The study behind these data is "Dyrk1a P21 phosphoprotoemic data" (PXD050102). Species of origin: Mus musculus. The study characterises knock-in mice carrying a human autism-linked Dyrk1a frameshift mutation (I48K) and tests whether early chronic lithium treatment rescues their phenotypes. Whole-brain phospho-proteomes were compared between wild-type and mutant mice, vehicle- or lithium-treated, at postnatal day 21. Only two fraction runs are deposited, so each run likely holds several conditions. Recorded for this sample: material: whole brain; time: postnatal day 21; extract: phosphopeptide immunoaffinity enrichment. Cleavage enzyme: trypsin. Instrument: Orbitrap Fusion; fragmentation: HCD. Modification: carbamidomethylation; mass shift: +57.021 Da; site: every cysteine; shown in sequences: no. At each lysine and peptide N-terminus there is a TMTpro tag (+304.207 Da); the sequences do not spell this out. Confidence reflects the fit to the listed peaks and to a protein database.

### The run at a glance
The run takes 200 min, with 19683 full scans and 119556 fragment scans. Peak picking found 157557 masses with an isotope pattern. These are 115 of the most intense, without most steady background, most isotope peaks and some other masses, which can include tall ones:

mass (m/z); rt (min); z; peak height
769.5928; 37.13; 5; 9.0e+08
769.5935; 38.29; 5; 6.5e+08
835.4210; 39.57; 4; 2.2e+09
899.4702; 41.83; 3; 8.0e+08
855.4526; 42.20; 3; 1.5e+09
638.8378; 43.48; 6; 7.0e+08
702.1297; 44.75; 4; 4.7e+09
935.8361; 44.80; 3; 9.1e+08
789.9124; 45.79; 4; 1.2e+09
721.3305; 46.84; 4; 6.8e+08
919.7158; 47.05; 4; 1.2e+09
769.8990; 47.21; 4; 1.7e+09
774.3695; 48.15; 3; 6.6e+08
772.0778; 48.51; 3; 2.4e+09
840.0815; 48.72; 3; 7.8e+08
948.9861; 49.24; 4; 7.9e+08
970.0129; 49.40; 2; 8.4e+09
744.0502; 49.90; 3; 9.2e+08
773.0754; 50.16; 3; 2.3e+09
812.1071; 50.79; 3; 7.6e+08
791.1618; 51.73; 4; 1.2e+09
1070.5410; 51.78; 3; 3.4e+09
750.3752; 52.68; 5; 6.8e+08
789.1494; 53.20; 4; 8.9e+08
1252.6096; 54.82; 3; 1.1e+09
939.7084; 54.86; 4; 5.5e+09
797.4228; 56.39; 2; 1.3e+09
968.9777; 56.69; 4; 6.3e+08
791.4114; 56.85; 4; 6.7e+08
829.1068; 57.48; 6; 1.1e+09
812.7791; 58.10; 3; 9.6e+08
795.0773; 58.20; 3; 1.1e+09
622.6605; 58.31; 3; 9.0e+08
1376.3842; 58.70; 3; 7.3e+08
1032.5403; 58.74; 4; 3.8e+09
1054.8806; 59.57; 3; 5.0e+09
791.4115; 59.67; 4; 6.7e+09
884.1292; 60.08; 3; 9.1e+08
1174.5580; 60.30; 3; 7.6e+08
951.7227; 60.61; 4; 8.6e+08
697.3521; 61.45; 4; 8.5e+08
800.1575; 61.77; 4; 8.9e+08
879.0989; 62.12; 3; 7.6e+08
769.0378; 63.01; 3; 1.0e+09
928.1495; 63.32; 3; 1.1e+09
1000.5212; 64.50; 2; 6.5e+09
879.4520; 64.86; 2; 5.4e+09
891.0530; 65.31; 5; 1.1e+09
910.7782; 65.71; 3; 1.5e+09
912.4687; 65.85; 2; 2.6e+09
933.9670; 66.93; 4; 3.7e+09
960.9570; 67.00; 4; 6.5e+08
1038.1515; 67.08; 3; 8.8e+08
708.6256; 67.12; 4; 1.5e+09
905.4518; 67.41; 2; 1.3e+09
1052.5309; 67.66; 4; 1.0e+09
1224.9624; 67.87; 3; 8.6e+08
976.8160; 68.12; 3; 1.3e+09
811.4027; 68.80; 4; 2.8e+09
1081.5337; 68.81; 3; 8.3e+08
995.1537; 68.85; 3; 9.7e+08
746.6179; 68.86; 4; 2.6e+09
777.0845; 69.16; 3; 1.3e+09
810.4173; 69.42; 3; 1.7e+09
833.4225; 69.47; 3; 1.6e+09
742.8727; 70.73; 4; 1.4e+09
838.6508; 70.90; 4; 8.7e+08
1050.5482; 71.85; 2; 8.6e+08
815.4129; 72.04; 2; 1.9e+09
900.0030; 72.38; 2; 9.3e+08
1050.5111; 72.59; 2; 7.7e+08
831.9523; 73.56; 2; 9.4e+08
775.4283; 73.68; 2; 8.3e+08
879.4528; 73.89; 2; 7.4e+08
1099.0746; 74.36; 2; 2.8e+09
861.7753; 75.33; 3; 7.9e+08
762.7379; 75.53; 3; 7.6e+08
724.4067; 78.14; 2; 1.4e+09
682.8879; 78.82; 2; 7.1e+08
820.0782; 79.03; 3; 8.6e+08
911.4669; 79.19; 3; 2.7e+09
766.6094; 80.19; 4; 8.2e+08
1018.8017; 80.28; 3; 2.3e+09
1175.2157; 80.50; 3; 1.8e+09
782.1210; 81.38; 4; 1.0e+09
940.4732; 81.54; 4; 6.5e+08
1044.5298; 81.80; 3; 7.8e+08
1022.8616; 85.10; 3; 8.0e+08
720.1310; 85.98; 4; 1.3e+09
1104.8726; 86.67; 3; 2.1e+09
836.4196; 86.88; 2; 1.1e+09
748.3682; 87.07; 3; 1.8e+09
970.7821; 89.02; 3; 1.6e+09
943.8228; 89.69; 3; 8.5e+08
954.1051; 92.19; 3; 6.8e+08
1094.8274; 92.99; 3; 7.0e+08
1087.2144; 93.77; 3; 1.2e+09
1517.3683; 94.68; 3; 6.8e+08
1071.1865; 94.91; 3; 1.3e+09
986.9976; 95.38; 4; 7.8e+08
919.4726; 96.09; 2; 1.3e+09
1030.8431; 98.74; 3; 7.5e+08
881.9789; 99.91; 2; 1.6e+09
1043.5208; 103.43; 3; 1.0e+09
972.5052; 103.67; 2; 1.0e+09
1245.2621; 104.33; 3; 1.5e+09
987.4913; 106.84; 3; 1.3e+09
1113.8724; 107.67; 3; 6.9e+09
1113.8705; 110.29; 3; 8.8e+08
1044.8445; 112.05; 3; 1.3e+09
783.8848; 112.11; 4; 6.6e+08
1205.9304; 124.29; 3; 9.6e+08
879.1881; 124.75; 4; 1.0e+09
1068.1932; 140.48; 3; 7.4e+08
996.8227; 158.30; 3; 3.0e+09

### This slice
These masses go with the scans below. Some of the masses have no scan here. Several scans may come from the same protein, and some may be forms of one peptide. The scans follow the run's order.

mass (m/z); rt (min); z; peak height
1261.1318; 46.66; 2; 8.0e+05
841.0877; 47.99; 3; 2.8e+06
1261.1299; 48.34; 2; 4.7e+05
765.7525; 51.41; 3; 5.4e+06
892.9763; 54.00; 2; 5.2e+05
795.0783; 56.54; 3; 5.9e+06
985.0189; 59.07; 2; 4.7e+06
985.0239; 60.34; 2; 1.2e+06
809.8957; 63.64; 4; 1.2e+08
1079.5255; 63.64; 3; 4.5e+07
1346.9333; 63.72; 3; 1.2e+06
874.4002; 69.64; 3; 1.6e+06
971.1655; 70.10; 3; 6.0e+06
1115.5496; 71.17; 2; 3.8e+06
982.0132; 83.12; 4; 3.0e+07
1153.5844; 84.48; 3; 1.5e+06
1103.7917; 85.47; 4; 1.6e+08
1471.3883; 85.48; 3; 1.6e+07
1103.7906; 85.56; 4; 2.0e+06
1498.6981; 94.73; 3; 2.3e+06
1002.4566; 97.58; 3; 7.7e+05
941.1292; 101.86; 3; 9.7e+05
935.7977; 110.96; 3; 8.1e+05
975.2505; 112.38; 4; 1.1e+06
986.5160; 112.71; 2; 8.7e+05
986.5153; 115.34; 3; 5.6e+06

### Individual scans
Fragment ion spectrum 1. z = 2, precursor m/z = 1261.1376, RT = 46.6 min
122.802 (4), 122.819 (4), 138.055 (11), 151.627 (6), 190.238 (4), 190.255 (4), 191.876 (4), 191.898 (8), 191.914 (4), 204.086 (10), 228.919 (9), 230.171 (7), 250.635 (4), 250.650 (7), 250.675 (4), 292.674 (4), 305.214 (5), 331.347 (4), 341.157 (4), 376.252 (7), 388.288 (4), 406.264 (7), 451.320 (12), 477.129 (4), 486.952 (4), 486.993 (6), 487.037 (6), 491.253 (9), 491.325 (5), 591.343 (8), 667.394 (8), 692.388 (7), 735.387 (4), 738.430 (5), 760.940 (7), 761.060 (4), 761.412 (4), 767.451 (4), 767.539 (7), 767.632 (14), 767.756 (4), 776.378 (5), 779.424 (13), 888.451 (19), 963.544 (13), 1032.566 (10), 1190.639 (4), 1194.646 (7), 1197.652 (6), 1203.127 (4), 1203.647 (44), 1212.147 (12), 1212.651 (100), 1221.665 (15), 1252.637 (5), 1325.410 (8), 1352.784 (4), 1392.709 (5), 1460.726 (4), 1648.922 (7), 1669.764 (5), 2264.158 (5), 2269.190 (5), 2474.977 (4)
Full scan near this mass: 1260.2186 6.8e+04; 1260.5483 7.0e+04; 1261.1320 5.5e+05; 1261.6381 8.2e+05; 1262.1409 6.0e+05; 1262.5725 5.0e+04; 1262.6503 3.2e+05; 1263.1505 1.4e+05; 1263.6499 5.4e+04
Identified fragments:
y1 +K: 451.320
y3 +TD: 667.394
y4 +A: 738.430
y6 +PQ: 963.544
b1 +T: 406.264
b3 +NA: 591.343
b4 +T: 692.388
b5 +S: 779.424
b8 +PGV: 1032.566
y9-H3PO4: 1190.639
b5-H2O: 761.412
b13-H3PO4: 1460.726
parent-H3PO4^2: 1212.147
whole tag: 305.214
Interpretation: TNATSPGVNSSAS[Phospho]PQATDK
Conf.: 0.70
Other contenders: TNATSPGVNSS[Phospho]ASPQATDK, probability 0.15; TNATSPGVNS[Phospho]SASPQATDK, probability 0.05

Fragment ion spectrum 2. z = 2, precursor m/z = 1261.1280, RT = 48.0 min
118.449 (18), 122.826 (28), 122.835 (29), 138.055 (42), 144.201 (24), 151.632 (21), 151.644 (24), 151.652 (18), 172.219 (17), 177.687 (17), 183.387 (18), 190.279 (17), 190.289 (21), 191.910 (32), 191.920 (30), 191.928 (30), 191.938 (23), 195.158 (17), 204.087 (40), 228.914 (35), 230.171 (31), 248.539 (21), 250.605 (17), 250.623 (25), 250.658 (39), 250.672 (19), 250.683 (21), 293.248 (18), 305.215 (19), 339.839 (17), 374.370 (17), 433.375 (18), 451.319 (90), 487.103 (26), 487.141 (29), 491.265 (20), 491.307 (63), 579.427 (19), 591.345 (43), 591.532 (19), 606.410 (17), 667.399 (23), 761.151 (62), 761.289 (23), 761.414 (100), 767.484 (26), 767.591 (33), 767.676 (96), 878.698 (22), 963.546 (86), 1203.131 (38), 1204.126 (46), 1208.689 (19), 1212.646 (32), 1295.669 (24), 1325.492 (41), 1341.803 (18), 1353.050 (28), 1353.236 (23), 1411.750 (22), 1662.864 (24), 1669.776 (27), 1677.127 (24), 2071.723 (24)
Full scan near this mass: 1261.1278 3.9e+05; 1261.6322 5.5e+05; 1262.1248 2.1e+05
Identified fragments:
y1 +K: 451.319
y3 +TD: 667.399
y6 +PQA: 963.546
y10: 1295.669
y14: 1662.864
b3 +TNA: 591.345
b5-H3PO4: 761.414
whole tag: 305.215
Interpretation: TNATS[Phospho]PGVNSSASPQATDK
Conf.: 0.85
Other contenders: TNAT[Phospho]SPGVNSSASPQATDK, probability 0.05

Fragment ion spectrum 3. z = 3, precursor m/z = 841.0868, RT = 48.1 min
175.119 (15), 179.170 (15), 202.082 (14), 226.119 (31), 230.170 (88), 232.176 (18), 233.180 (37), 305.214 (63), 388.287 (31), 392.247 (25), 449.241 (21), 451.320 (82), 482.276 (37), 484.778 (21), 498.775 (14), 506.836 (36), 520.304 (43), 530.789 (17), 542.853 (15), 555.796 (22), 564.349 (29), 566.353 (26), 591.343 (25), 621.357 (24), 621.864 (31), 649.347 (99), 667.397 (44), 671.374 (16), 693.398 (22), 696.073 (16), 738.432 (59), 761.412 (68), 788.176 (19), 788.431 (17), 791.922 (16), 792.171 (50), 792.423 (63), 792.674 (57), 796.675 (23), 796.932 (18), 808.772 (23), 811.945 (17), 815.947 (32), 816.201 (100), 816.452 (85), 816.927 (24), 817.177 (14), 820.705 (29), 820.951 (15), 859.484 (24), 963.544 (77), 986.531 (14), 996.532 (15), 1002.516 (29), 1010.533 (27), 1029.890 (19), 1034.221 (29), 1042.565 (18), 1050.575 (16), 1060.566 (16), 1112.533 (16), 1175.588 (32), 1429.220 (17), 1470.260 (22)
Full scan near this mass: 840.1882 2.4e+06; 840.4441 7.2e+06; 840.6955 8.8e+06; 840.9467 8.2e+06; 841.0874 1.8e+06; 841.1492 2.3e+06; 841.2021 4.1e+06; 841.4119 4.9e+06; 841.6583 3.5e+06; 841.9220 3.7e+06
The same neutral mass as scan 2, in a different charge state and at about the same time. Shared peaks include scan 2's b3, y1, y3 and y6.
Identified fragments:
y1 +K: 451.320
y2 +D: 566.353
y3 +T: 667.397
y4 +A: 738.432
y6 +PQ: 963.544
y6^2: 482.276
y7 +S: 1050.575
b2 +TN: 520.304
b3 +A: 591.343
b8: 1112.533
b5-H3PO4: 761.412
whole tag: 305.214
Interpretation: TNATS[Phospho]PGVNSSASPQATDK
Conf.: 0.75
Other contenders: TNAT[Phospho]SPGVNSSASPQATDK, probability 0.25

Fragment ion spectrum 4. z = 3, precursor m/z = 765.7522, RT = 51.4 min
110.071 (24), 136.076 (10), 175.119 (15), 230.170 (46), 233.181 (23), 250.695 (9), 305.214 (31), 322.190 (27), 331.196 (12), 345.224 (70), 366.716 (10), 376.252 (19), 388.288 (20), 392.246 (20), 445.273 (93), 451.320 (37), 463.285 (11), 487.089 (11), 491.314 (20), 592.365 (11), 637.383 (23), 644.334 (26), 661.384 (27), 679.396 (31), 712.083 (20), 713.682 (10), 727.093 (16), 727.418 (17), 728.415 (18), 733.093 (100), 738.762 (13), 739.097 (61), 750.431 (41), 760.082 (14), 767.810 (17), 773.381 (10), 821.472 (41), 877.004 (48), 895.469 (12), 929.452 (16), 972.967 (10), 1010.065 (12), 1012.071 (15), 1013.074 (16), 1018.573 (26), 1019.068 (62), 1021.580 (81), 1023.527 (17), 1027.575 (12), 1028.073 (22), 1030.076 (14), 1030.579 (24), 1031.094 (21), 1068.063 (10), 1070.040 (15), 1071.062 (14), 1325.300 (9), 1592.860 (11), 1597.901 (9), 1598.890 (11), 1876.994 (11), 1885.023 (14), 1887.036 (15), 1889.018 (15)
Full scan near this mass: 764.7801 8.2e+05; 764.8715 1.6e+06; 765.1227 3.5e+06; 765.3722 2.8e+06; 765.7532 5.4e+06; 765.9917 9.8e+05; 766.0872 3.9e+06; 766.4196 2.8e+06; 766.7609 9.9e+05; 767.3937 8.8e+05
Identified fragments:
y1 +K: 451.320
y3 +GE: 637.383
y5 +EE: 895.469
y6 +Q: 1023.527
y7^2 +K: 728.415
y10^2 +PSL: 877.004
b1 +A: 376.252
b2-H3PO4: 445.273
parent-H3PO4^3: 733.093
parent-NH3^3: 760.082
whole tag: 305.214
Interpretation: AS[Phospho]PSLKQEEGEK
Conf.: 0.85
Other contenders: ASPS[Phospho]LKQEEGEK, probability 0.10

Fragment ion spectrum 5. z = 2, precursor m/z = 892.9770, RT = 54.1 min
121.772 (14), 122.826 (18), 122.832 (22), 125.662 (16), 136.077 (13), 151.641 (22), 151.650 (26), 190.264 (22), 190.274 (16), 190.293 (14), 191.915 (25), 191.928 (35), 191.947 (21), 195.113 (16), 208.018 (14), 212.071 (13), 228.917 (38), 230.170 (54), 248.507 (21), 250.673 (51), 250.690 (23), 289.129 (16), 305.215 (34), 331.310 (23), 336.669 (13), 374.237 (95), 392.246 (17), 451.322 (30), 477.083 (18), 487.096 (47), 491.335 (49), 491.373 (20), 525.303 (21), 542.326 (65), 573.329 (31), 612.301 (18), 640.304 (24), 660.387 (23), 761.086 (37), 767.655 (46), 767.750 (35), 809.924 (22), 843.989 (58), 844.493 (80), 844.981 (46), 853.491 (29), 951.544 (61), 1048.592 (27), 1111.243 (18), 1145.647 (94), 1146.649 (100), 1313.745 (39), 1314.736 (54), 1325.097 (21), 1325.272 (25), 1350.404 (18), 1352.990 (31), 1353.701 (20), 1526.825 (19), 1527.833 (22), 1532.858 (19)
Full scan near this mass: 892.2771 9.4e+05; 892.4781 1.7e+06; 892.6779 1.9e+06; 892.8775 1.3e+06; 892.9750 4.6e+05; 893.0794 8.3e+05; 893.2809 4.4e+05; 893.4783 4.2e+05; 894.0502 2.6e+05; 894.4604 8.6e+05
Identified fragments:
y6: 660.387
y9 +PPP: 951.544
y10 +P: 1048.592
y11 +P: 1145.647
y11^2: 573.329
y13 +PA: 1313.745
b3 +S[Phospho]PA: 640.304
b3-H3PO4: 542.326
a3: 612.301
parent-H3PO4^2: 843.989
whole tag: 305.215
parent-H3PO4^2 M+1: 844.493
y11 M+1: 1146.649
Interpretation: S[Phospho]PAPPPPPPPPPPR
Conf.: 0.85
Other contenders: other, probability 0.15

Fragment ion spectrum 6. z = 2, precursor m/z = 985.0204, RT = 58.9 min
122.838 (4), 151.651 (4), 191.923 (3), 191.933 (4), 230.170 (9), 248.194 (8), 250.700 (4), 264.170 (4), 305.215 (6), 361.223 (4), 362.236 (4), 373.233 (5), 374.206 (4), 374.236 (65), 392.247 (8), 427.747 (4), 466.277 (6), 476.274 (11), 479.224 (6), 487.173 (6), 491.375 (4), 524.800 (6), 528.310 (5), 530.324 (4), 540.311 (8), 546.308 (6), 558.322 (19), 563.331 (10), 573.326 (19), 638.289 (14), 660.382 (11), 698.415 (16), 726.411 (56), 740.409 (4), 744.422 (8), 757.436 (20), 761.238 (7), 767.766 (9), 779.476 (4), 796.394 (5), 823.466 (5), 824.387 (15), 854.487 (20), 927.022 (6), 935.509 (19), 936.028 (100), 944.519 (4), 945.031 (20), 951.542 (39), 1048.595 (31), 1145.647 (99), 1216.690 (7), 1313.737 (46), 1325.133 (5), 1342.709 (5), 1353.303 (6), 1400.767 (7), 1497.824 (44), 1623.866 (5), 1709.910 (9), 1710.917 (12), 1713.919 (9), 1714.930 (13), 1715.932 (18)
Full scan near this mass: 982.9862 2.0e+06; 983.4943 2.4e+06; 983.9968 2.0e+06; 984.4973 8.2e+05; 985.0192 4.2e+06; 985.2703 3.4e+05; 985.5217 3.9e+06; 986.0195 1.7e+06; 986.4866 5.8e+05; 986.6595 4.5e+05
Relative to scan 5, this peptide measures about 184.09 Da heavier. Recurring here: scan 5's y6, y9, y10, y11, y11^2 and y13. Shifted by that mass: scan 5's b3 to 824.387 (b5 here).
Identified fragments:
y4: 466.277
y5 +P: 563.331
y6 +P: 660.382
y7 +P: 757.436
y8 +P: 854.487
y8^2: 427.747
y9 +P: 951.542
y9^2: 476.274
y10 +P: 1048.595
y10^2: 524.800
y11 +P: 1145.647
y11^2: 573.326
y12 +A: 1216.690
y13 +P: 1313.737
y14 +S: 1400.767
y15 +P: 1497.824
b5: 824.387
y5-NH3: 546.308
y7-NH3: 740.409
b3-H3PO4: 558.322
b3-H2O: 638.289
b5-H3PO4: 726.411
b6-H3PO4: 823.466
a5: 796.394
parent-H3PO4^2: 936.028
whole tag: 305.215
Interpretation: S[Phospho]PSPAPPPPPPPPPPR
Conf.: 0.99

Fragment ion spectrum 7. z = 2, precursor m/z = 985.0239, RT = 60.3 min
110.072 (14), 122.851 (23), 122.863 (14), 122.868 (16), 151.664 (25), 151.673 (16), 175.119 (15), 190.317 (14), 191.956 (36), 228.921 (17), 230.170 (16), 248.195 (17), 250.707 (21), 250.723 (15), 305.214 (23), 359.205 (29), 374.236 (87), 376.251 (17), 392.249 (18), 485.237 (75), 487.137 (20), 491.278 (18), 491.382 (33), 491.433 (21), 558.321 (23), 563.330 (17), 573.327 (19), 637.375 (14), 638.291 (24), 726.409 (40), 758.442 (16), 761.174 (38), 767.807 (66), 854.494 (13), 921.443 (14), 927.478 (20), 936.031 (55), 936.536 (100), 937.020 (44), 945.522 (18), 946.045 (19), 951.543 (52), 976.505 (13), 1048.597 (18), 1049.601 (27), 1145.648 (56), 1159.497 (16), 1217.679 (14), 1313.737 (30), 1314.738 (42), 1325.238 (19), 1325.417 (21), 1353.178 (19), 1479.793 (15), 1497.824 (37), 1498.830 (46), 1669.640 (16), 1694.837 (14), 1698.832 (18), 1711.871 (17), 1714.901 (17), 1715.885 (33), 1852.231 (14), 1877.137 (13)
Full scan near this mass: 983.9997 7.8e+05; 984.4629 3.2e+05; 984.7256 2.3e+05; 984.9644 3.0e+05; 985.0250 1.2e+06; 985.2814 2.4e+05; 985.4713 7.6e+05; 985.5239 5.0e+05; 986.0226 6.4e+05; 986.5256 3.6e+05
Same precursor as scan 6. Recurring here: scan 6's y5, y8, y9, y10, y11, y11^2, y13 and y15.
Identified fragments:
y1 +R: 175.119
y5: 563.330
y8 +PPP: 854.494
y9 +P: 951.543
y10 +P: 1048.597
y11 +P: 1145.648
y11^2: 573.327
y13 +PA: 1313.737
y15 +PS: 1497.824
b6: 921.443
b3-H3PO4: 558.321
b3-H2O: 638.291
b5-H3PO4: 726.409
parent-H3PO4^2: 936.031
parent-NH3^2: 976.505
whole tag: 305.214
parent-H3PO4^2 M+1: 936.536
y13 M+1: 1314.738
y15 M+1: 1498.830
Interpretation: S[Phospho]PSPAPPPPPPPPPPR
Conf.: 0.95

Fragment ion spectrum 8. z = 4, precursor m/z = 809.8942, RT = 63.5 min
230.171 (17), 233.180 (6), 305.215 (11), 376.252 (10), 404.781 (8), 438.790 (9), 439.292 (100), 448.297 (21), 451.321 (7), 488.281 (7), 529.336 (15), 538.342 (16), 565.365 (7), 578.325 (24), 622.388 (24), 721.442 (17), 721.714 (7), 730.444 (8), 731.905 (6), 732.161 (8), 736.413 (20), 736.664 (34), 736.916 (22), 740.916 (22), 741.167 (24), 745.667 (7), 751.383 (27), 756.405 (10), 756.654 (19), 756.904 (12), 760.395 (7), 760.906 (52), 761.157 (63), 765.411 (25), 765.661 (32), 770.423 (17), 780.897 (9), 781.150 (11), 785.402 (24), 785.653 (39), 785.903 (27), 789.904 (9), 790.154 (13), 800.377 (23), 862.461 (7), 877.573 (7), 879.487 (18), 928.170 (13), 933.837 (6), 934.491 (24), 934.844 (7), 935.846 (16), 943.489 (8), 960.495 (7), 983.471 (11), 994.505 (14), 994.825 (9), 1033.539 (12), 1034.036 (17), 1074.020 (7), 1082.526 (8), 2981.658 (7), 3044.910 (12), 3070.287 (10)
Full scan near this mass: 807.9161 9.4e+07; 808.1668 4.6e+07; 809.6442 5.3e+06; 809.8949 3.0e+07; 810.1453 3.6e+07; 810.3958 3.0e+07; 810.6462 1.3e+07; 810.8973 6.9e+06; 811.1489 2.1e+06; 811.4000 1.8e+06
Identified fragments:
y1 +K: 451.321
y3 +GG: 565.365
y4 +G: 622.388
y6 +QE: 879.487
y7 +D: 994.505
y12^2: 800.377
b1 +A: 376.252
b2^2 +K: 404.781
b3^2 +S[Phospho]: 488.281
y6-NH3: 862.461
y12-H3PO4^2: 751.383
y16-H3PO4^2: 983.471
y18-H3PO4^2: 1082.526
b3-H3PO4: 877.573
b3-H3PO4^2: 439.292
b5-H3PO4^2: 538.342
b5-H2O^2: 578.325
b9-H3PO4^2: 770.423
parent-H3PO4^4: 785.402
whole tag: 305.215
parent-H3PO4^4 M+1: 785.653
parent-H3PO4^4 M+2: 785.903
Interpretation: AKS[Phospho]PTPSLS[Phospho]PARNS[Phospho]DQEGGGK
Conf.: 0.65
Other contenders: AKS[Phospho]PT[Phospho]PSLSPARNS[Phospho]DQEGGGK, probability 0.25

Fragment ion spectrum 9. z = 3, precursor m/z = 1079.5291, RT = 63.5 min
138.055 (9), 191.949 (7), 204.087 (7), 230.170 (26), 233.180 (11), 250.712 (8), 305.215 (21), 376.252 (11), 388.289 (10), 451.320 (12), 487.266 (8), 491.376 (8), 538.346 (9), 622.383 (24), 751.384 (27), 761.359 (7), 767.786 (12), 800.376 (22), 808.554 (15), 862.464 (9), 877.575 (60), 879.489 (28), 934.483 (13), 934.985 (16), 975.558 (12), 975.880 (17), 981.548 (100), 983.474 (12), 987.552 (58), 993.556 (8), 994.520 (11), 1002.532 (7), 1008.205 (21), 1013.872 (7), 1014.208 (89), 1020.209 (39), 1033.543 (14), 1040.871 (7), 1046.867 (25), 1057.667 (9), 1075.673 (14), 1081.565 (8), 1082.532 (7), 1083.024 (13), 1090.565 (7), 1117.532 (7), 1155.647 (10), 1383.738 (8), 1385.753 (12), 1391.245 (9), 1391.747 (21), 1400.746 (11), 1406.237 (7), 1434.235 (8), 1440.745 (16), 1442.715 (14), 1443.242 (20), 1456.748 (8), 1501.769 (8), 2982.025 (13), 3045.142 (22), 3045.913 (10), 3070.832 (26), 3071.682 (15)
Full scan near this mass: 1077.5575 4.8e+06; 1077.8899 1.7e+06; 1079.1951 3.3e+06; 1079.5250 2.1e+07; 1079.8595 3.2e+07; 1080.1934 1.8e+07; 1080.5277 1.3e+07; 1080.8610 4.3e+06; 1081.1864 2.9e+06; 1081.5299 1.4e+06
Identified fragments:
y1 +K: 451.320
y4 +GGG: 622.383
y6 +QE: 879.489
y7 +D: 994.520
y12^2: 800.376
b1 +A: 376.252
b2 +K: 808.554
b3 +S[Phospho]: 975.558
y6-NH3: 862.464
y12-H3PO4: 1501.769
y12-H3PO4^2: 751.384
y16-H3PO4^2: 983.474
y18-H3PO4^2: 1082.532
b3-H3PO4: 877.575
b5-H3PO4: 1075.673
b5-H2O: 1155.647
b5-H3PO4^2: 538.346
parent-H3PO4^3: 1046.867
whole tag: 305.215
y18-H3PO4^2 M+1: 1083.024
Interpretation: AKS[Phospho]PTPSLS[Phospho]PARNS[Phospho]DQEGGGK
Conf.: 0.80
Other contenders: AKS[Phospho]PTPS[Phospho]LSPARNS[Phospho]DQEGGGK, probability 0.05

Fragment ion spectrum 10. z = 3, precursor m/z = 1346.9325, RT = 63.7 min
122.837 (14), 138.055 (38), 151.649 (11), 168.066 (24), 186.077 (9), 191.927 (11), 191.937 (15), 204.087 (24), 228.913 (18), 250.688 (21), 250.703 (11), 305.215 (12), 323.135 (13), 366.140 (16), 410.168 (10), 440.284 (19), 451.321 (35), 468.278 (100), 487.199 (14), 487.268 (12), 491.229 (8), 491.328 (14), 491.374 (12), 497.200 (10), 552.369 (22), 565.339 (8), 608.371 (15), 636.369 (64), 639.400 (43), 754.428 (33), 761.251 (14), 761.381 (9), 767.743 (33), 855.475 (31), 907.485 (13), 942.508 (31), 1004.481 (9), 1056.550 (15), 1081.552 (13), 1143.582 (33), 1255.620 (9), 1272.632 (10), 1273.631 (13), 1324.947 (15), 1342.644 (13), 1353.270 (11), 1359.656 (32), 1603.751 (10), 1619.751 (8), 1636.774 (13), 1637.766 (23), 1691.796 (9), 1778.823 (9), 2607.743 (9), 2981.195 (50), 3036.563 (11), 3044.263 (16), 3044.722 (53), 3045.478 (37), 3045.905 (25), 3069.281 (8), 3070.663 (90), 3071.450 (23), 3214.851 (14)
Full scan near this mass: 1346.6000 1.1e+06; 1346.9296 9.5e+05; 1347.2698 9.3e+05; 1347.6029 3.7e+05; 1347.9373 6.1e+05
Identified fragments:
y1 +K: 451.321
y2 +T: 552.369
y3 +S: 639.400
y4 +D: 754.428
y5 +T: 855.475
y6 +S: 942.508
y7 +N: 1056.550
y8 +S: 1143.582
y9 +E: 1272.632
y10 +S: 1359.656
y12 +NY: 1636.774
y27: 3044.263
b1 +Y: 468.278
b3 +PA: 636.369
b6 +PSS: 907.485
b8 +SS: 1081.552
b10 +SS: 1255.620
b11 +S: 1342.644
b14 +SSS: 1603.751
y12-NH3: 1619.751
a1: 440.284
a3: 608.371
whole tag: 305.215
y9 M+1: 1273.631
y12 M+1: 1637.766
Interpretation: YPAPSSSSSSSSSSSSSS[Phospho]PSSVNYSESNSTDSTK as its M+1 isotope
Conf.: 0.40
Other contenders: YPAPSSSSSSSSSSSS[Phospho]SSPSSVNYSESNSTDSTK as its M+1 isotope, probability 0.10; YPAPSSSSSSSSSSSSSSPS[Phospho]SVNYSESNSTDSTK as its M+1 isotope, probability 0.10; YPAPSSSSSSSSSSSSS[Phospho]SPSSVNYSESNSTDSTK as its M+1 isotope, probability 0.10; other, probability 0.30

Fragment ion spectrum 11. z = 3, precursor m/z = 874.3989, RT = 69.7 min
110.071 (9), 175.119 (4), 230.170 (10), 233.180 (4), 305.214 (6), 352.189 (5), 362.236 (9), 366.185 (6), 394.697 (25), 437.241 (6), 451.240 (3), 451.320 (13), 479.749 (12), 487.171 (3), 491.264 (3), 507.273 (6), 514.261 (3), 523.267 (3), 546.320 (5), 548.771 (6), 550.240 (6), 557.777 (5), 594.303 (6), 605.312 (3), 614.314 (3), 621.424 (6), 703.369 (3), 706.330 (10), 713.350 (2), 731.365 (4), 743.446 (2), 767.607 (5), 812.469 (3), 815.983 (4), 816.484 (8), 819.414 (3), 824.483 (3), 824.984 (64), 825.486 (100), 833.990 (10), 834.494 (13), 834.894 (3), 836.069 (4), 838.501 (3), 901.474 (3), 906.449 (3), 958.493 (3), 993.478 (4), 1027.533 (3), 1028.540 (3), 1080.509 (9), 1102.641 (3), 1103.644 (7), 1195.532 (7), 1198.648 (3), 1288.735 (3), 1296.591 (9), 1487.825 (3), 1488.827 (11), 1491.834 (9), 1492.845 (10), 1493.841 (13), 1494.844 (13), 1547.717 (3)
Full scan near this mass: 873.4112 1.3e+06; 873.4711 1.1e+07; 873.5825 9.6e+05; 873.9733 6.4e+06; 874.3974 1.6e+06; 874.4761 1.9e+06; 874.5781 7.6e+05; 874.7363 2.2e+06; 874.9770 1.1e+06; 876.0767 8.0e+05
Identified fragments:
y1 +R: 175.119
y5: 550.240
y7 +GV: 706.330
y8 +L: 819.414
y9 +S: 906.449
y10 +S: 993.478
y11 +S: 1080.509
y12 +D: 1195.532
y13 +T: 1296.591
b2 +SD: 507.273
b3 +S: 594.303
b4 +H: 731.365
b4^2: 366.185
b5^2 +G: 394.697
b6 +L: 901.474
b6^2: 451.240
b7 +G: 958.493
b7^2: 479.749
b4-H2O: 713.350
b8-H3PO4^2: 514.261
b9-H3PO4^2: 557.777
b10-H3PO4^2: 614.314
a4: 703.369
imm. H: 110.071
whole tag: 305.214
Interpretation: SDSHGLGS[Phospho]SLTDSSSLGVGASCR
Conf.: 0.60
Other contenders: SDSHGLGSS[Phospho]LTDSSSLGVGASCR, probability 0.40

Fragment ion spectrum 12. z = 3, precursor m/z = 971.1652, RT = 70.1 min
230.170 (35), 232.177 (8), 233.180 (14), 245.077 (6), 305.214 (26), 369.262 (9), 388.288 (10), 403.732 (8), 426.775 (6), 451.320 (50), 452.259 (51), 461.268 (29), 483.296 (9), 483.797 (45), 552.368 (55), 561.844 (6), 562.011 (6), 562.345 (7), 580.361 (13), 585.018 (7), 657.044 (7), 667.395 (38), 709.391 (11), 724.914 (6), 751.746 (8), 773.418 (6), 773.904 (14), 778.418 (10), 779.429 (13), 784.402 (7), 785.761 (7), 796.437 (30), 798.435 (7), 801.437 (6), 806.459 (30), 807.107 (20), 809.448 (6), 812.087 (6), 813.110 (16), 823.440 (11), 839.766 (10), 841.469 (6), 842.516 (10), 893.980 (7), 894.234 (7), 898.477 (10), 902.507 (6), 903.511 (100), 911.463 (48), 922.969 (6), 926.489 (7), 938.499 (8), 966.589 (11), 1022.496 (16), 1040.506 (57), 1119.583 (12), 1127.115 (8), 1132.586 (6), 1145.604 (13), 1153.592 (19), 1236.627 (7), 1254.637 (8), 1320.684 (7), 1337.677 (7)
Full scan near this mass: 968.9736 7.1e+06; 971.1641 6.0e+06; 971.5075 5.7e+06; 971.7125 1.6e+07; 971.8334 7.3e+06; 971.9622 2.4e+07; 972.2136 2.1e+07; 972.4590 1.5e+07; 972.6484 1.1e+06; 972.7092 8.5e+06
Identified fragments:
y1 +K: 451.320
y2 +E: 580.361
y4 +PE: 806.459
y4^2: 403.732
y5 +P: 903.511
y5^2: 452.259
y7 +SE: 1119.583
b8^2: 773.904
b9^2 +V: 823.440
b2-H3PO4: 461.268
b8-H3PO4^2: 724.914
parent-H3PO4^3: 938.499
whole tag: 305.214
Interpretation: SS[Phospho]PKSEIEVM[Oxidation]SEPPEEK
Conf.: 0.75
Other contenders: S[Phospho]SPKSEIEVM[Oxidation]SEPPEEK, probability 0.10; SSPKS[Phospho]EIEVM[Oxidation]SEPPEEK, probability 0.10

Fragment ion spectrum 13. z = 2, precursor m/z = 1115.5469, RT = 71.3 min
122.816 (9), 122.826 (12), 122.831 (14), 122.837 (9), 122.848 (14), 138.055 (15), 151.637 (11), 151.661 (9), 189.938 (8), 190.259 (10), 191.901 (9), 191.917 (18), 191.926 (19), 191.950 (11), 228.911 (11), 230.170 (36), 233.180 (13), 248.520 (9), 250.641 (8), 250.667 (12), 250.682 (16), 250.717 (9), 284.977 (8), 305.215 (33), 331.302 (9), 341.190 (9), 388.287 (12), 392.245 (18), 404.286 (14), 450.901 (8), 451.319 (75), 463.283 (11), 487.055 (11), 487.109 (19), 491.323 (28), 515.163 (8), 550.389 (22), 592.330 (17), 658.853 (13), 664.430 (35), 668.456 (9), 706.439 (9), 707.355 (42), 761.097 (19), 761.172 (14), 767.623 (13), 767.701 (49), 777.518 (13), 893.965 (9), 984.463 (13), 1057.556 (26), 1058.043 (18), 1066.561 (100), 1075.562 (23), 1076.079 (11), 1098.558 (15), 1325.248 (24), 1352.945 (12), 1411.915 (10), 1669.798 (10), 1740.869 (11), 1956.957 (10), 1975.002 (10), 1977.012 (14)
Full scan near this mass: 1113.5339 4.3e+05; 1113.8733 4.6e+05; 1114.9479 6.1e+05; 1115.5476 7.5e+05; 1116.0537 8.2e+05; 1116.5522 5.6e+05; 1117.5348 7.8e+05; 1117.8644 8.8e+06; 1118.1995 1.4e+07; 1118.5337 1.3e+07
Identified fragments:
y1 +K: 451.319
y2 +V: 550.389
y3 +N: 664.430
y4 +L: 777.518
b1 +S: 392.245
b2 +A: 463.283
b3 +E: 592.330
b4 +D: 707.355
b6 +YN: 984.463
y13-H3PO4: 1740.869
parent-H3PO4^2: 1066.561
whole tag: 305.215
Interpretation: SAEDYNSS[Phospho]NTLNVK
Conf.: 0.45
Other contenders: SAEDYNS[Phospho]SNTLNVK, probability 0.40; SAEDYNSSNT[Phospho]LNVK, probability 0.15

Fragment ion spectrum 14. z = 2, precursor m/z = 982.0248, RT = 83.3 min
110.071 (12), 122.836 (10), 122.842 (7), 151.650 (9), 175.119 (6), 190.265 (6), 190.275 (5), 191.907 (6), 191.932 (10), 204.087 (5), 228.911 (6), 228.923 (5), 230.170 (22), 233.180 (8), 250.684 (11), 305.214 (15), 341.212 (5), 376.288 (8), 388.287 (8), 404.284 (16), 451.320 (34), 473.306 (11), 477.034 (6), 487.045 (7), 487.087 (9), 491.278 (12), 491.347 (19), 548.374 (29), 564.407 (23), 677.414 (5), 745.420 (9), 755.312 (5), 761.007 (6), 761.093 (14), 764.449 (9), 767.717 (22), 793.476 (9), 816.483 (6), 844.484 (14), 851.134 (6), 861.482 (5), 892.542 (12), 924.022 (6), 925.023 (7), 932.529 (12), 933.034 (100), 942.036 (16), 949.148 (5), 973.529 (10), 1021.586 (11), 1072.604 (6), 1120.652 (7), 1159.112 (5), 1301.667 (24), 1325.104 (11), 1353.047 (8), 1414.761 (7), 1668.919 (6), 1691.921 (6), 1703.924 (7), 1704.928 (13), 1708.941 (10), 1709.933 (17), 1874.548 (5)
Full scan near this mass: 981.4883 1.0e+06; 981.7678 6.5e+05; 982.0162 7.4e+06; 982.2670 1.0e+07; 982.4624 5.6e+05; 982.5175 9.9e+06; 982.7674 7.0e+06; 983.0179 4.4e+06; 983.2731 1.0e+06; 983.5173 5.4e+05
Identified fragments:
y1 +K: 451.320
y2 +I: 564.407
y4 +ND: 793.476
y5 +V: 892.542
y6 +E: 1021.586
y7 +V: 1120.652
b1 +V: 404.284
b2-H3PO4: 473.306
b5-H3PO4: 745.420
b6-H3PO4: 844.484
b8-H3PO4: 1072.604
b10-H3PO4: 1301.667
b11-H3PO4: 1414.761
a1: 376.288
parent-H3PO4^2: 933.034
whole tag: 305.214
Interpretation: VS[Phospho]GSQVEVNDIK
Conf.: 0.65
Other contenders: VSGS[Phospho]QVEVNDIK, probability 0.35

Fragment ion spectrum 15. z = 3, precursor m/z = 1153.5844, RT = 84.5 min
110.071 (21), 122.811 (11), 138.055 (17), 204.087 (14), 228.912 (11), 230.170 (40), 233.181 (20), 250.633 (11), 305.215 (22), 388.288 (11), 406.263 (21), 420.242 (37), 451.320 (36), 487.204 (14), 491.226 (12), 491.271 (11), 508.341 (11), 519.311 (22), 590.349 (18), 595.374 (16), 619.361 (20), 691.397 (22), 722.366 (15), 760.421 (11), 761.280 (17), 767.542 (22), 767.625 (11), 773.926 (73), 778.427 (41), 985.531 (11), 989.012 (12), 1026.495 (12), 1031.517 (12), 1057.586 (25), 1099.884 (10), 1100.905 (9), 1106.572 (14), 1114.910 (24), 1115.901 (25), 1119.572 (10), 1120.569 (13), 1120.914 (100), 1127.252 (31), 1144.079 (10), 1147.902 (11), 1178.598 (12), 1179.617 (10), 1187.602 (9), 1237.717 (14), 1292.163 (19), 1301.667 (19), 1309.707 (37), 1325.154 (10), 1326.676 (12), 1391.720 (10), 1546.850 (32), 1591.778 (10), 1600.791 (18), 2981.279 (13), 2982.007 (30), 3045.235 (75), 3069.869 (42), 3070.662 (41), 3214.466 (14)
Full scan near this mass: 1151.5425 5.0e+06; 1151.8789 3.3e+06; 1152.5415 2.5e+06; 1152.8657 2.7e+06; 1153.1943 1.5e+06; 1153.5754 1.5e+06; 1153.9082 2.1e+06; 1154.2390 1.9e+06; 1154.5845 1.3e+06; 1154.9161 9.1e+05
Identified fragments:
y1 +K: 451.320
b1 +D: 420.242
b2 +V: 519.311
b3 +A: 590.349
b4 +T: 691.397
b5 +S: 778.427
b5-H2O: 760.421
b8-H3PO4: 1057.586
whole tag: 305.215
Interpretation: DVATSPIS[Phospho]PTENNTTPPDALTRNTEK as its M+1 isotope
Conf.: 0.70
Other contenders: DVATSPISPTENNTTPPDALTRNT[Phospho]EK as its M+1 isotope, probability 0.05; other, probability 0.25

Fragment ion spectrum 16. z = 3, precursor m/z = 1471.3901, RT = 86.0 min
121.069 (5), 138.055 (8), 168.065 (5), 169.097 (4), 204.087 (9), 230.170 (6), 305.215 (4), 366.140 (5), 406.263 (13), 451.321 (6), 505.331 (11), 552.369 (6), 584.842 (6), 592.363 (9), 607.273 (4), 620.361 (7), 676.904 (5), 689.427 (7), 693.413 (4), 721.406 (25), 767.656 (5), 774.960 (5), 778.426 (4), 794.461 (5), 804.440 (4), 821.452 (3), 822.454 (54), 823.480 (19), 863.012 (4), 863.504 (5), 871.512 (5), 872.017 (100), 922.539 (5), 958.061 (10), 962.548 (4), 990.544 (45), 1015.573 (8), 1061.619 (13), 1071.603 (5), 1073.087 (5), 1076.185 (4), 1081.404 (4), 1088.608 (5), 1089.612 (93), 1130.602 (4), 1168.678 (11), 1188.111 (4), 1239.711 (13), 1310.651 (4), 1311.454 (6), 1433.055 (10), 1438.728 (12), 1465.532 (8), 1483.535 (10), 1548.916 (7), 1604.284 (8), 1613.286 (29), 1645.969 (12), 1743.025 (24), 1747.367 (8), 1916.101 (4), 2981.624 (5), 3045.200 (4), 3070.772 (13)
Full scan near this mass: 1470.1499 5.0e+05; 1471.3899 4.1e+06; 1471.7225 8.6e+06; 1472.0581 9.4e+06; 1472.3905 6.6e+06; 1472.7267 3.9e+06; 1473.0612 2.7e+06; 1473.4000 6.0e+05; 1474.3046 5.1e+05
Identified fragments:
y1 +K: 451.321
y2 +T: 552.369
y3 +H: 689.427
y7: 1168.678
y7^2: 584.842
y8 +A: 1239.711
y8^2: 620.361
y9^2 +I: 676.904
y11 +PV: 1548.916
y11^2: 774.960
y12 +P: 1645.969
y13 +P: 1743.025
y13^2: 872.017
y14^2 +T: 922.539
y15^2 +A: 958.061
y16^2 +D: 1015.573
y17^2 +D: 1073.087
y18^2 +D: 1130.602
y19^2 +D: 1188.111
b1 +T: 406.263
b2 +V: 505.331
b3 +S: 592.363
b4 +E: 721.406
b5 +T: 822.454
b7 +PA: 990.544
b8 +V: 1089.612
y13-H2O^2: 863.012
y13-NH3^2: 863.504
y27-H3PO4^2: 1613.286
b5-H2O: 804.440
a4: 693.413
a5: 794.461
a7: 962.548
a8: 1061.619
parent-H3PO4^3: 1438.728
PA internal: 169.097
whole tag: 305.215
Interpretation: TVSETPAVPPVS[Phospho]EDEDDDDDATPPPVIAPRPEHTK
Conf.: 0.99

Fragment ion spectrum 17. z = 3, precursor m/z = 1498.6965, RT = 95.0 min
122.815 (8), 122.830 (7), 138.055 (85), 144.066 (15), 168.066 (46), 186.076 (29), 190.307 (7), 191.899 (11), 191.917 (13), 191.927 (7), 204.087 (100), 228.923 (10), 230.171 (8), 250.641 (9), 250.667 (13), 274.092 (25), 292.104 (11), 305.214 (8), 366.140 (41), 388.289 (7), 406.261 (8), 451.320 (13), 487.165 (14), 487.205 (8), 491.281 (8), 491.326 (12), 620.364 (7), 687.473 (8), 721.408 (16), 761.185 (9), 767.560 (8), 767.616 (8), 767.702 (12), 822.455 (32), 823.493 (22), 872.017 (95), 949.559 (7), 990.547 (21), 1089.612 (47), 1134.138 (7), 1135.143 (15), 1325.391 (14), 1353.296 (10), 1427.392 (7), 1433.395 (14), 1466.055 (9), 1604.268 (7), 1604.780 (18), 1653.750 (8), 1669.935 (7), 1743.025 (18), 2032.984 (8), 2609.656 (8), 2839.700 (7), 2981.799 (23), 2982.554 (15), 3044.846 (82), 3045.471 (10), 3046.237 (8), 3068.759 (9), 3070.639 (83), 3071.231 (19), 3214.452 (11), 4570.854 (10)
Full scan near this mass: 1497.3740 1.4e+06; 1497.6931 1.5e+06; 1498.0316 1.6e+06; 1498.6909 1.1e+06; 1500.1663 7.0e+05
Identified fragments:
y1 +K: 451.320
y8^2: 620.364
y12^2: 823.493
y13 +P: 1743.025
y13^2: 872.017
y26^2: 1653.750
b1 +T: 406.261
b4 +VSE: 721.408
b5 +T: 822.455
b7 +PA: 990.547
b8 +V: 1089.612
whole tag: 305.214
Interpretation: TVSETPAVPPVS[Phospho]EDEDDDDDAT[Phospho]PPPVIAPRPEHTK as its M+2 isotope
Conf.: 0.90

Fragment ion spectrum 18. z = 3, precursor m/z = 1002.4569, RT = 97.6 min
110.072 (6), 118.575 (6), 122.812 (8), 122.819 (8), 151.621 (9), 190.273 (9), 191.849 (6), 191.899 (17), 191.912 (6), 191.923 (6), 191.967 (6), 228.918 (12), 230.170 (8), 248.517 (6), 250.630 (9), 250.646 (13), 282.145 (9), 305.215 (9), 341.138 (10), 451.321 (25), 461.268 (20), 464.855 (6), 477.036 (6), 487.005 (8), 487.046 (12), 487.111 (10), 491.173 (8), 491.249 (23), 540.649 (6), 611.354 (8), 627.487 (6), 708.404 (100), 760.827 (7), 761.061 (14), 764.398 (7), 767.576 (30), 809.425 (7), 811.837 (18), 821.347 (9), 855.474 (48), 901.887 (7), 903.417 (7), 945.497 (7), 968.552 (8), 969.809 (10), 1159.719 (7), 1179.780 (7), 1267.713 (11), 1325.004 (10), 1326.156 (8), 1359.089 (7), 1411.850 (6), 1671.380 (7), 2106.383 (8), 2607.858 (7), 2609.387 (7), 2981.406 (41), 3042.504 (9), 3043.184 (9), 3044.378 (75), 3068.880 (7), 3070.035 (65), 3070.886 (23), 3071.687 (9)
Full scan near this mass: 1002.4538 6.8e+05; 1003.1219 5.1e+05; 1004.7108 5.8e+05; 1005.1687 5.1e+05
Identified fragments:
y1 +K: 451.321
y2 +C: 611.354
y3 +P: 708.404
y4 +F: 855.474
y5 +I: 968.552
y8 +PTT: 1267.713
b2-H3PO4: 461.268
parent-H3PO4^3: 969.809
imm. H: 110.072
whole tag: 305.215
Interpretation: SS[Phospho]PS[Phospho]HSTTSGETDPTTIFPCK
Conf.: 0.25
Other contenders: SS[Phospho]PSHS[Phospho]TTSGETDPTTIFPCK, probability 0.20; SS[Phospho]PSHSTTS[Phospho]GETDPTTIFPCK, probability 0.05; other, probability 0.50

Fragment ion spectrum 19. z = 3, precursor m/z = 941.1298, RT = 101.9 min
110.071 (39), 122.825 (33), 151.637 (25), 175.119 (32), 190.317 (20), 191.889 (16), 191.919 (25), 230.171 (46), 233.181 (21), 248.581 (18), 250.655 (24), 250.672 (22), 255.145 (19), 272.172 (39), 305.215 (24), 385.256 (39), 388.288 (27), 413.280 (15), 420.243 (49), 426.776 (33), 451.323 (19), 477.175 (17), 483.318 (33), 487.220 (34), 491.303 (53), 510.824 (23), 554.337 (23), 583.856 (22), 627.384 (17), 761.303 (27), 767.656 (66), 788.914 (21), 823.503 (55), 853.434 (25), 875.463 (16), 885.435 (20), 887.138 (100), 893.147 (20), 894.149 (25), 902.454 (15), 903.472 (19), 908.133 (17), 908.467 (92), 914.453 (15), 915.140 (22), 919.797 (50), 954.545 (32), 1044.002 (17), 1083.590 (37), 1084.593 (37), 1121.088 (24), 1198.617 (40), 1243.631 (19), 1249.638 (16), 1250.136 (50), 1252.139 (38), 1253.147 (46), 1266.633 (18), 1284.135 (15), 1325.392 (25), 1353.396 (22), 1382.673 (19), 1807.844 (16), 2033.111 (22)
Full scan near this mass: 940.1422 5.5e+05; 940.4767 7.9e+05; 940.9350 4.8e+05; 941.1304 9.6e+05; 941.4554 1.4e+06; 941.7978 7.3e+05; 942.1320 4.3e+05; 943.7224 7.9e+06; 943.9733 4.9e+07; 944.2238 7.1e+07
Identified fragments:
y1 +R: 175.119
y2 +P: 272.172
y3 +I: 385.256
y5 +LE: 627.384
y7 +PV: 823.503
y8 +M: 954.545
y9 +E: 1083.590
y10 +D: 1198.617
b1 +D: 420.243
b2^2 +K: 426.776
b4^2 +PA: 510.824
b5^2 +S: 554.337
y2-NH3: 255.145
y12-H3PO4: 1382.673
b11-H3PO4^2: 885.435
parent-H3PO4^3: 908.467
parent-CH4SO^3: 919.797
whole tag: 305.215
y9 M+1: 1084.593
Interpretation: DKPASSM[Oxidation]S[Phospho]DDEMPVLEIPR
Conf.: 0.70
Other contenders: DKPASS[Phospho]M[Oxidation]SDDEMPVLEIPR, probability 0.25

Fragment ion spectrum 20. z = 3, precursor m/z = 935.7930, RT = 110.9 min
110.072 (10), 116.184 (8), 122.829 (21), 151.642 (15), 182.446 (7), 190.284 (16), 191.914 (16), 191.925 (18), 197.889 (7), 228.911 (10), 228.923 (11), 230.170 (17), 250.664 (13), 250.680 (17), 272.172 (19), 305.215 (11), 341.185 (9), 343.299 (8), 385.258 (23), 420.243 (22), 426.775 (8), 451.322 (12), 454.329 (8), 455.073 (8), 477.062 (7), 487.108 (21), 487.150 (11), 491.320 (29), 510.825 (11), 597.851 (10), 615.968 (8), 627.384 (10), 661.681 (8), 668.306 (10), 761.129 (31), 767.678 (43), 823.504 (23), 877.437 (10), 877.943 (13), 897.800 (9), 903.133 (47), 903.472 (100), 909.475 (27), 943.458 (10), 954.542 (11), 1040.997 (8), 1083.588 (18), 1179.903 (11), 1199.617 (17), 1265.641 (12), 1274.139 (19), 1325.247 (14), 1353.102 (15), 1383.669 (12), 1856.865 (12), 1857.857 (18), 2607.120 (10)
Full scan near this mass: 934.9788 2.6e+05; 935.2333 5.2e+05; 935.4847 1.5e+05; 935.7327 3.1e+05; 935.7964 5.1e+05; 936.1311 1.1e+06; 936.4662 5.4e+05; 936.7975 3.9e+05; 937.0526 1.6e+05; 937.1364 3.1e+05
Identified fragments:
y2 +PR: 272.172
y3 +I: 385.258
y5 +LE: 627.384
y7 +PV: 823.504
y8 +M: 954.542
y9 +E: 1083.588
b1 +D: 420.243
b2^2 +K: 426.775
b4^2 +PA: 510.825
b6^2 +SS: 597.851
b11-H3PO4^2: 877.437
b14-H3PO4^2: 1040.997
parent-H3PO4^3: 903.133
whole tag: 305.215
b11-H3PO4^2 M+1: 877.943
parent-H3PO4^3 M+1: 903.472
Interpretation: DKPASSMS[Phospho]DDEMPVLEIPR
Conf.: 0.80
Other contenders: DKPAS[Phospho]SMSDDEMPVLEIPR, probability 0.10; DKPASS[Phospho]MSDDEMPVLEIPR, probability 0.05

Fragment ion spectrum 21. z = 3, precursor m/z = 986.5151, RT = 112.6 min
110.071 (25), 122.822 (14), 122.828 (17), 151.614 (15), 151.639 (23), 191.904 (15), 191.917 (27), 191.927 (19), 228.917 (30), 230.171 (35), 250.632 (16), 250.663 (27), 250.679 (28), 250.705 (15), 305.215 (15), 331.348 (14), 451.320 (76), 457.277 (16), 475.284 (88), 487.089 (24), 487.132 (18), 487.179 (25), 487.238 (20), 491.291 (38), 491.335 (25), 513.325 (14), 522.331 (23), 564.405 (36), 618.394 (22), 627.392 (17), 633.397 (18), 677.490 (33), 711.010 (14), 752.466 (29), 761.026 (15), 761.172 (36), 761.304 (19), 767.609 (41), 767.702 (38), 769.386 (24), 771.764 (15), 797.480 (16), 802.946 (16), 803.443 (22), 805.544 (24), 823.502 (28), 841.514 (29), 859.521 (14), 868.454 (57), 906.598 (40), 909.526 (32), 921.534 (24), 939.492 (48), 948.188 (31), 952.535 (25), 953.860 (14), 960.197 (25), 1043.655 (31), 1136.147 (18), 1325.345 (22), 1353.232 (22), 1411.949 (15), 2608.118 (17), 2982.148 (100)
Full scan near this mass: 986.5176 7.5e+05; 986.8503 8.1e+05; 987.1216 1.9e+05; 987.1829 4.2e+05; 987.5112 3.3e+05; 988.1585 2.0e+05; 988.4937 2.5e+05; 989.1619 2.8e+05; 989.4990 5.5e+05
Identified fragments:
y1 +K: 451.320
y2 +L: 564.405
y3 +L: 677.490
y4 +Q: 805.544
y5 +T: 906.598
y6 +H: 1043.655
y6^2: 522.331
y8^2 +PL: 627.392
y11^2 +PSS[Phospho]: 802.946
b4: 769.386
b5 +V: 868.454
b6 +A: 939.492
y6-H2O^2: 513.325
y8-H2O^2: 618.394
b2-H3PO4: 475.284
b6-H3PO4: 841.514
parent-H3PO4^3: 953.860
imm. H: 110.071
whole tag: 305.215
y11^2 M+1: 803.443
Interpretation: TS[Phospho]PVVAPTSEPSS[Phospho]PLHTQLLK
Conf.: 0.65
Other contenders: TS[Phospho]PVVAPTSEPS[Phospho]SPLHTQLLK, probability 0.25

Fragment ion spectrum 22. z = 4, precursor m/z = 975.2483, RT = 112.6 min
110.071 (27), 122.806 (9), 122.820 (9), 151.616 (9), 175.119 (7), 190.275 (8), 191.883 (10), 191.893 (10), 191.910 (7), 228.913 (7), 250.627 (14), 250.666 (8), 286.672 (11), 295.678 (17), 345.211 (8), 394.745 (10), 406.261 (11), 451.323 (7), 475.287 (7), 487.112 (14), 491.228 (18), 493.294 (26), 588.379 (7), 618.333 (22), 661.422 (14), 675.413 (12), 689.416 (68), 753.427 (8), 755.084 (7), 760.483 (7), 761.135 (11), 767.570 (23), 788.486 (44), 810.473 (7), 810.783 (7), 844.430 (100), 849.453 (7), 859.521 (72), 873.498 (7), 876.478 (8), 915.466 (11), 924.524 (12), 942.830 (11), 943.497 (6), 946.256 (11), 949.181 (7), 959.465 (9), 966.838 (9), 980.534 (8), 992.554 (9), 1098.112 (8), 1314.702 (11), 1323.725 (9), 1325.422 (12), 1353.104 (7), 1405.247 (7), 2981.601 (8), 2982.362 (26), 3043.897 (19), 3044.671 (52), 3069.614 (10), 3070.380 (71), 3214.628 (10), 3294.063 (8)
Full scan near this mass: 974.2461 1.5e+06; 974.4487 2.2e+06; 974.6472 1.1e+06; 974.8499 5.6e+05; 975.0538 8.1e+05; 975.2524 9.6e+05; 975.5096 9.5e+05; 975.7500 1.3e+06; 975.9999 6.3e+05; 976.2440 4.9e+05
Identified fragments:
y1 +R: 175.119
y5: 618.333
y7 +PE: 844.430
y8 +D: 959.465
y12^2: 873.498
y14^2 +HT: 992.554
b1 +T: 406.261
b2 +S: 493.294
b4 +PV: 689.416
b5 +V: 788.486
b6 +A: 859.521
b2-H2O: 475.287
a4: 661.422
imm. H: 110.071
Interpretation: TSPVVAPTS[Phospho]EPSS[Phospho]PLHTQLLKDPEPAFQR
Conf.: 0.25
Other contenders: TSPVVAPTSEPS[Phospho]S[Phospho]PLHTQLLKDPEPAFQR, probability 0.25; TSPVVAPT[Phospho]SEPSS[Phospho]PLHTQLLKDPEPAFQR, probability 0.15; TSPVVAPTS[Phospho]EPS[Phospho]SPLHTQLLKDPEPAFQR, probability 0.10; other, probability 0.25

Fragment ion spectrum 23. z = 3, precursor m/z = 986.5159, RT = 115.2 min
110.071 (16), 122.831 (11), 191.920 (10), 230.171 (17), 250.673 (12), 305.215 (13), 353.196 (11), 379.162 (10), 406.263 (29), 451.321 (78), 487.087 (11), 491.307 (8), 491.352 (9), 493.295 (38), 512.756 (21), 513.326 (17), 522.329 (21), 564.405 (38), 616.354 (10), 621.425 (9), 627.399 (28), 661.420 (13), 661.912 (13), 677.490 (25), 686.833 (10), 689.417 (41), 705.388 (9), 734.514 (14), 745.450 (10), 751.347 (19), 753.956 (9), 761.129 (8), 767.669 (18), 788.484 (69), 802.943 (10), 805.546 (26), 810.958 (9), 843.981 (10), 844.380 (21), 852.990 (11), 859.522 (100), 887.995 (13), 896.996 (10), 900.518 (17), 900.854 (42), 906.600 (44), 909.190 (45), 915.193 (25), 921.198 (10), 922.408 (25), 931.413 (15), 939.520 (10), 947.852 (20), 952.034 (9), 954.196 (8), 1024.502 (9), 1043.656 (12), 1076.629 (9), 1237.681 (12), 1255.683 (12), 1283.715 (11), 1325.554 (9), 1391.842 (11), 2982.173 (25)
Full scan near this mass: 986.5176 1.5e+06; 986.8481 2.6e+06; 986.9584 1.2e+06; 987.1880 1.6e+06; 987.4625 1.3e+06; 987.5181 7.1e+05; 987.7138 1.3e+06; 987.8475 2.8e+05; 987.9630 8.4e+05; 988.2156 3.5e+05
Identified fragments:
y1 +K: 451.321
y2 +L: 564.405
y3 +L: 677.490
y4 +Q: 805.546
y5 +T: 906.600
y6 +H: 1043.656
y6^2: 522.329
y8^2 +PL: 627.399
y11^2 +PSS[Phospho]: 802.943
b1 +T: 406.263
b2 +S: 493.295
b4 +PV: 689.417
b5 +V: 788.484
b6 +A: 859.522
y6-H2O^2: 513.326
y9-H3PO4^2: 661.912
y11-H3PO4^2: 753.956
b10-H3PO4: 1255.683
a4: 661.420
imm. H: 110.071
whole tag: 305.215
Interpretation: TSPVVAPTS[Phospho]EPSS[Phospho]PLHTQLLK
Conf.: 0.65
Other contenders: TSPVVAPT[Phospho]SEPSS[Phospho]PLHTQLLK, probability 0.30

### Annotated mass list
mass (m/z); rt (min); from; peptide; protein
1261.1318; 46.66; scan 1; TNATSPGVNSSAS[Phospho]PQATDK (site uncertain); Srgap2
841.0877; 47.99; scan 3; TNATS[Phospho]PGVNSSASPQATDK (site uncertain); Srgap2
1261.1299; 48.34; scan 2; TNATS[Phospho]PGVNSSASPQATDK (site uncertain); Srgap2
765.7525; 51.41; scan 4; AS[Phospho]PSLKQEEGEK (site uncertain); Trerf1
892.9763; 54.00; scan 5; S[Phospho]PAPPPPPPPPPPR; Srrm1
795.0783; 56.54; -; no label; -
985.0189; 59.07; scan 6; S[Phospho]PSPAPPPPPPPPPPR; Srrm1
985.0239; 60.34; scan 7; S[Phospho]PSPAPPPPPPPPPPR; Srrm1
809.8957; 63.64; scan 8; AKS[Phospho]PTPSLS[Phospho]PARNS[Phospho]DQEGGGK (site uncertain); Srrm1
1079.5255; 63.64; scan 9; AKS[Phospho]PTPSLS[Phospho]PARNS[Phospho]DQEGGGK (site uncertain); Srrm1
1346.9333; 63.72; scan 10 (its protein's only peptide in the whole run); YPAPSSSSSSSSSSSSSS[Phospho]PSSVNYSESNSTDSTK as its M+1 isotope (only a guess); Ranbp10, if the peptide is right (rests on one peptide)
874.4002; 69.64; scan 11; SDSHGLGS[Phospho]SLTDSSSLGVGASCR (site uncertain); Srgap2
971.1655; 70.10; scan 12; SS[Phospho]PKSEIEVM[Oxidation]SEPPEEK (site uncertain); Srgap2
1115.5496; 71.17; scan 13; SAEDYNSS[Phospho]NTLNVK (site uncertain); Pak1
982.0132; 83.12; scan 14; VS[Phospho]GSQVEVNDIK (site uncertain); Srgap2 (or a close relative)
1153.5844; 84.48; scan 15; DVATSPIS[Phospho]PTENNTTPPDALTRNTEK as its M+1 isotope (uncertain); Pak1, if the peptide is right
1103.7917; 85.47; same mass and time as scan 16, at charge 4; TVSETPAVPPVS[Phospho]EDEDDDDDATPPPVIAPRPEHTK; Pak1
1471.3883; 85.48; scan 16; TVSETPAVPPVS[Phospho]EDEDDDDDATPPPVIAPRPEHTK; Pak1
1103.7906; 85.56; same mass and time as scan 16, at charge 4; TVSETPAVPPVS[Phospho]EDEDDDDDATPPPVIAPRPEHTK; Pak1
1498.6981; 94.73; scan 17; TVSETPAVPPVS[Phospho]EDEDDDDDAT[Phospho]PPPVIAPRPEHTK as its M+2 isotope; Pak1
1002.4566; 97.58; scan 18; SS[Phospho]PS[Phospho]HSTTSGETDPTTIFPCK (only a guess); Trerf1, if the peptide is right
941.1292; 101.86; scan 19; DKPASSM[Oxidation]S[Phospho]DDEMPVLEIPR (site uncertain); Trerf1
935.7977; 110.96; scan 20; DKPASSMS[Phospho]DDEMPVLEIPR (site uncertain); Trerf1
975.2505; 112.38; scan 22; TSPVVAPTS[Phospho]EPSS[Phospho]PLHTQLLKDPEPAFQR (only a guess); Srgap2, if the peptide is right
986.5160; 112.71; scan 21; TS[Phospho]PVVAPTSEPSS[Phospho]PLHTQLLK (site uncertain); Srgap2
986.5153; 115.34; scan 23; TSPVVAPTS[Phospho]EPSS[Phospho]PLHTQLLK (site uncertain); Srgap2

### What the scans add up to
- Scans 1, 2, 3, 11, 12, 14, 21 and 23: 5 peptides of SLIT-ROBO Rho GTPase-activating protein 2 (Srgap2, Q91Z67). These scans cover residues 528-539, 795-811, 852-874, 982-1002 and 1049-1067 of its 1071 residues. 1 of the peptides could also come from a close relative. Scan 22 may belong here too.
- Scans 4, 19 and 20: 2 peptides of Transcriptional-regulating factor 1 (Trerf1, Q8BXJ2). These scans cover residues 539-550 and 620-638 of its 1205 residues. Scan 18 may belong here too.
- Scans 5, 6, 7, 8 and 9: 3 peptides of Serine/arginine repetitive matrix protein 1 (Srrm1, Q52KI8). These scans cover residues 572-587 and 830-850 of its 946 residues.
- Scans 13, 16 and 17: 2 peptides of non-specific serine/threonine protein kinase (Pak1, G5E884). These scans cover residues 149-197 of its 544 residues. Scan 15 may belong here too.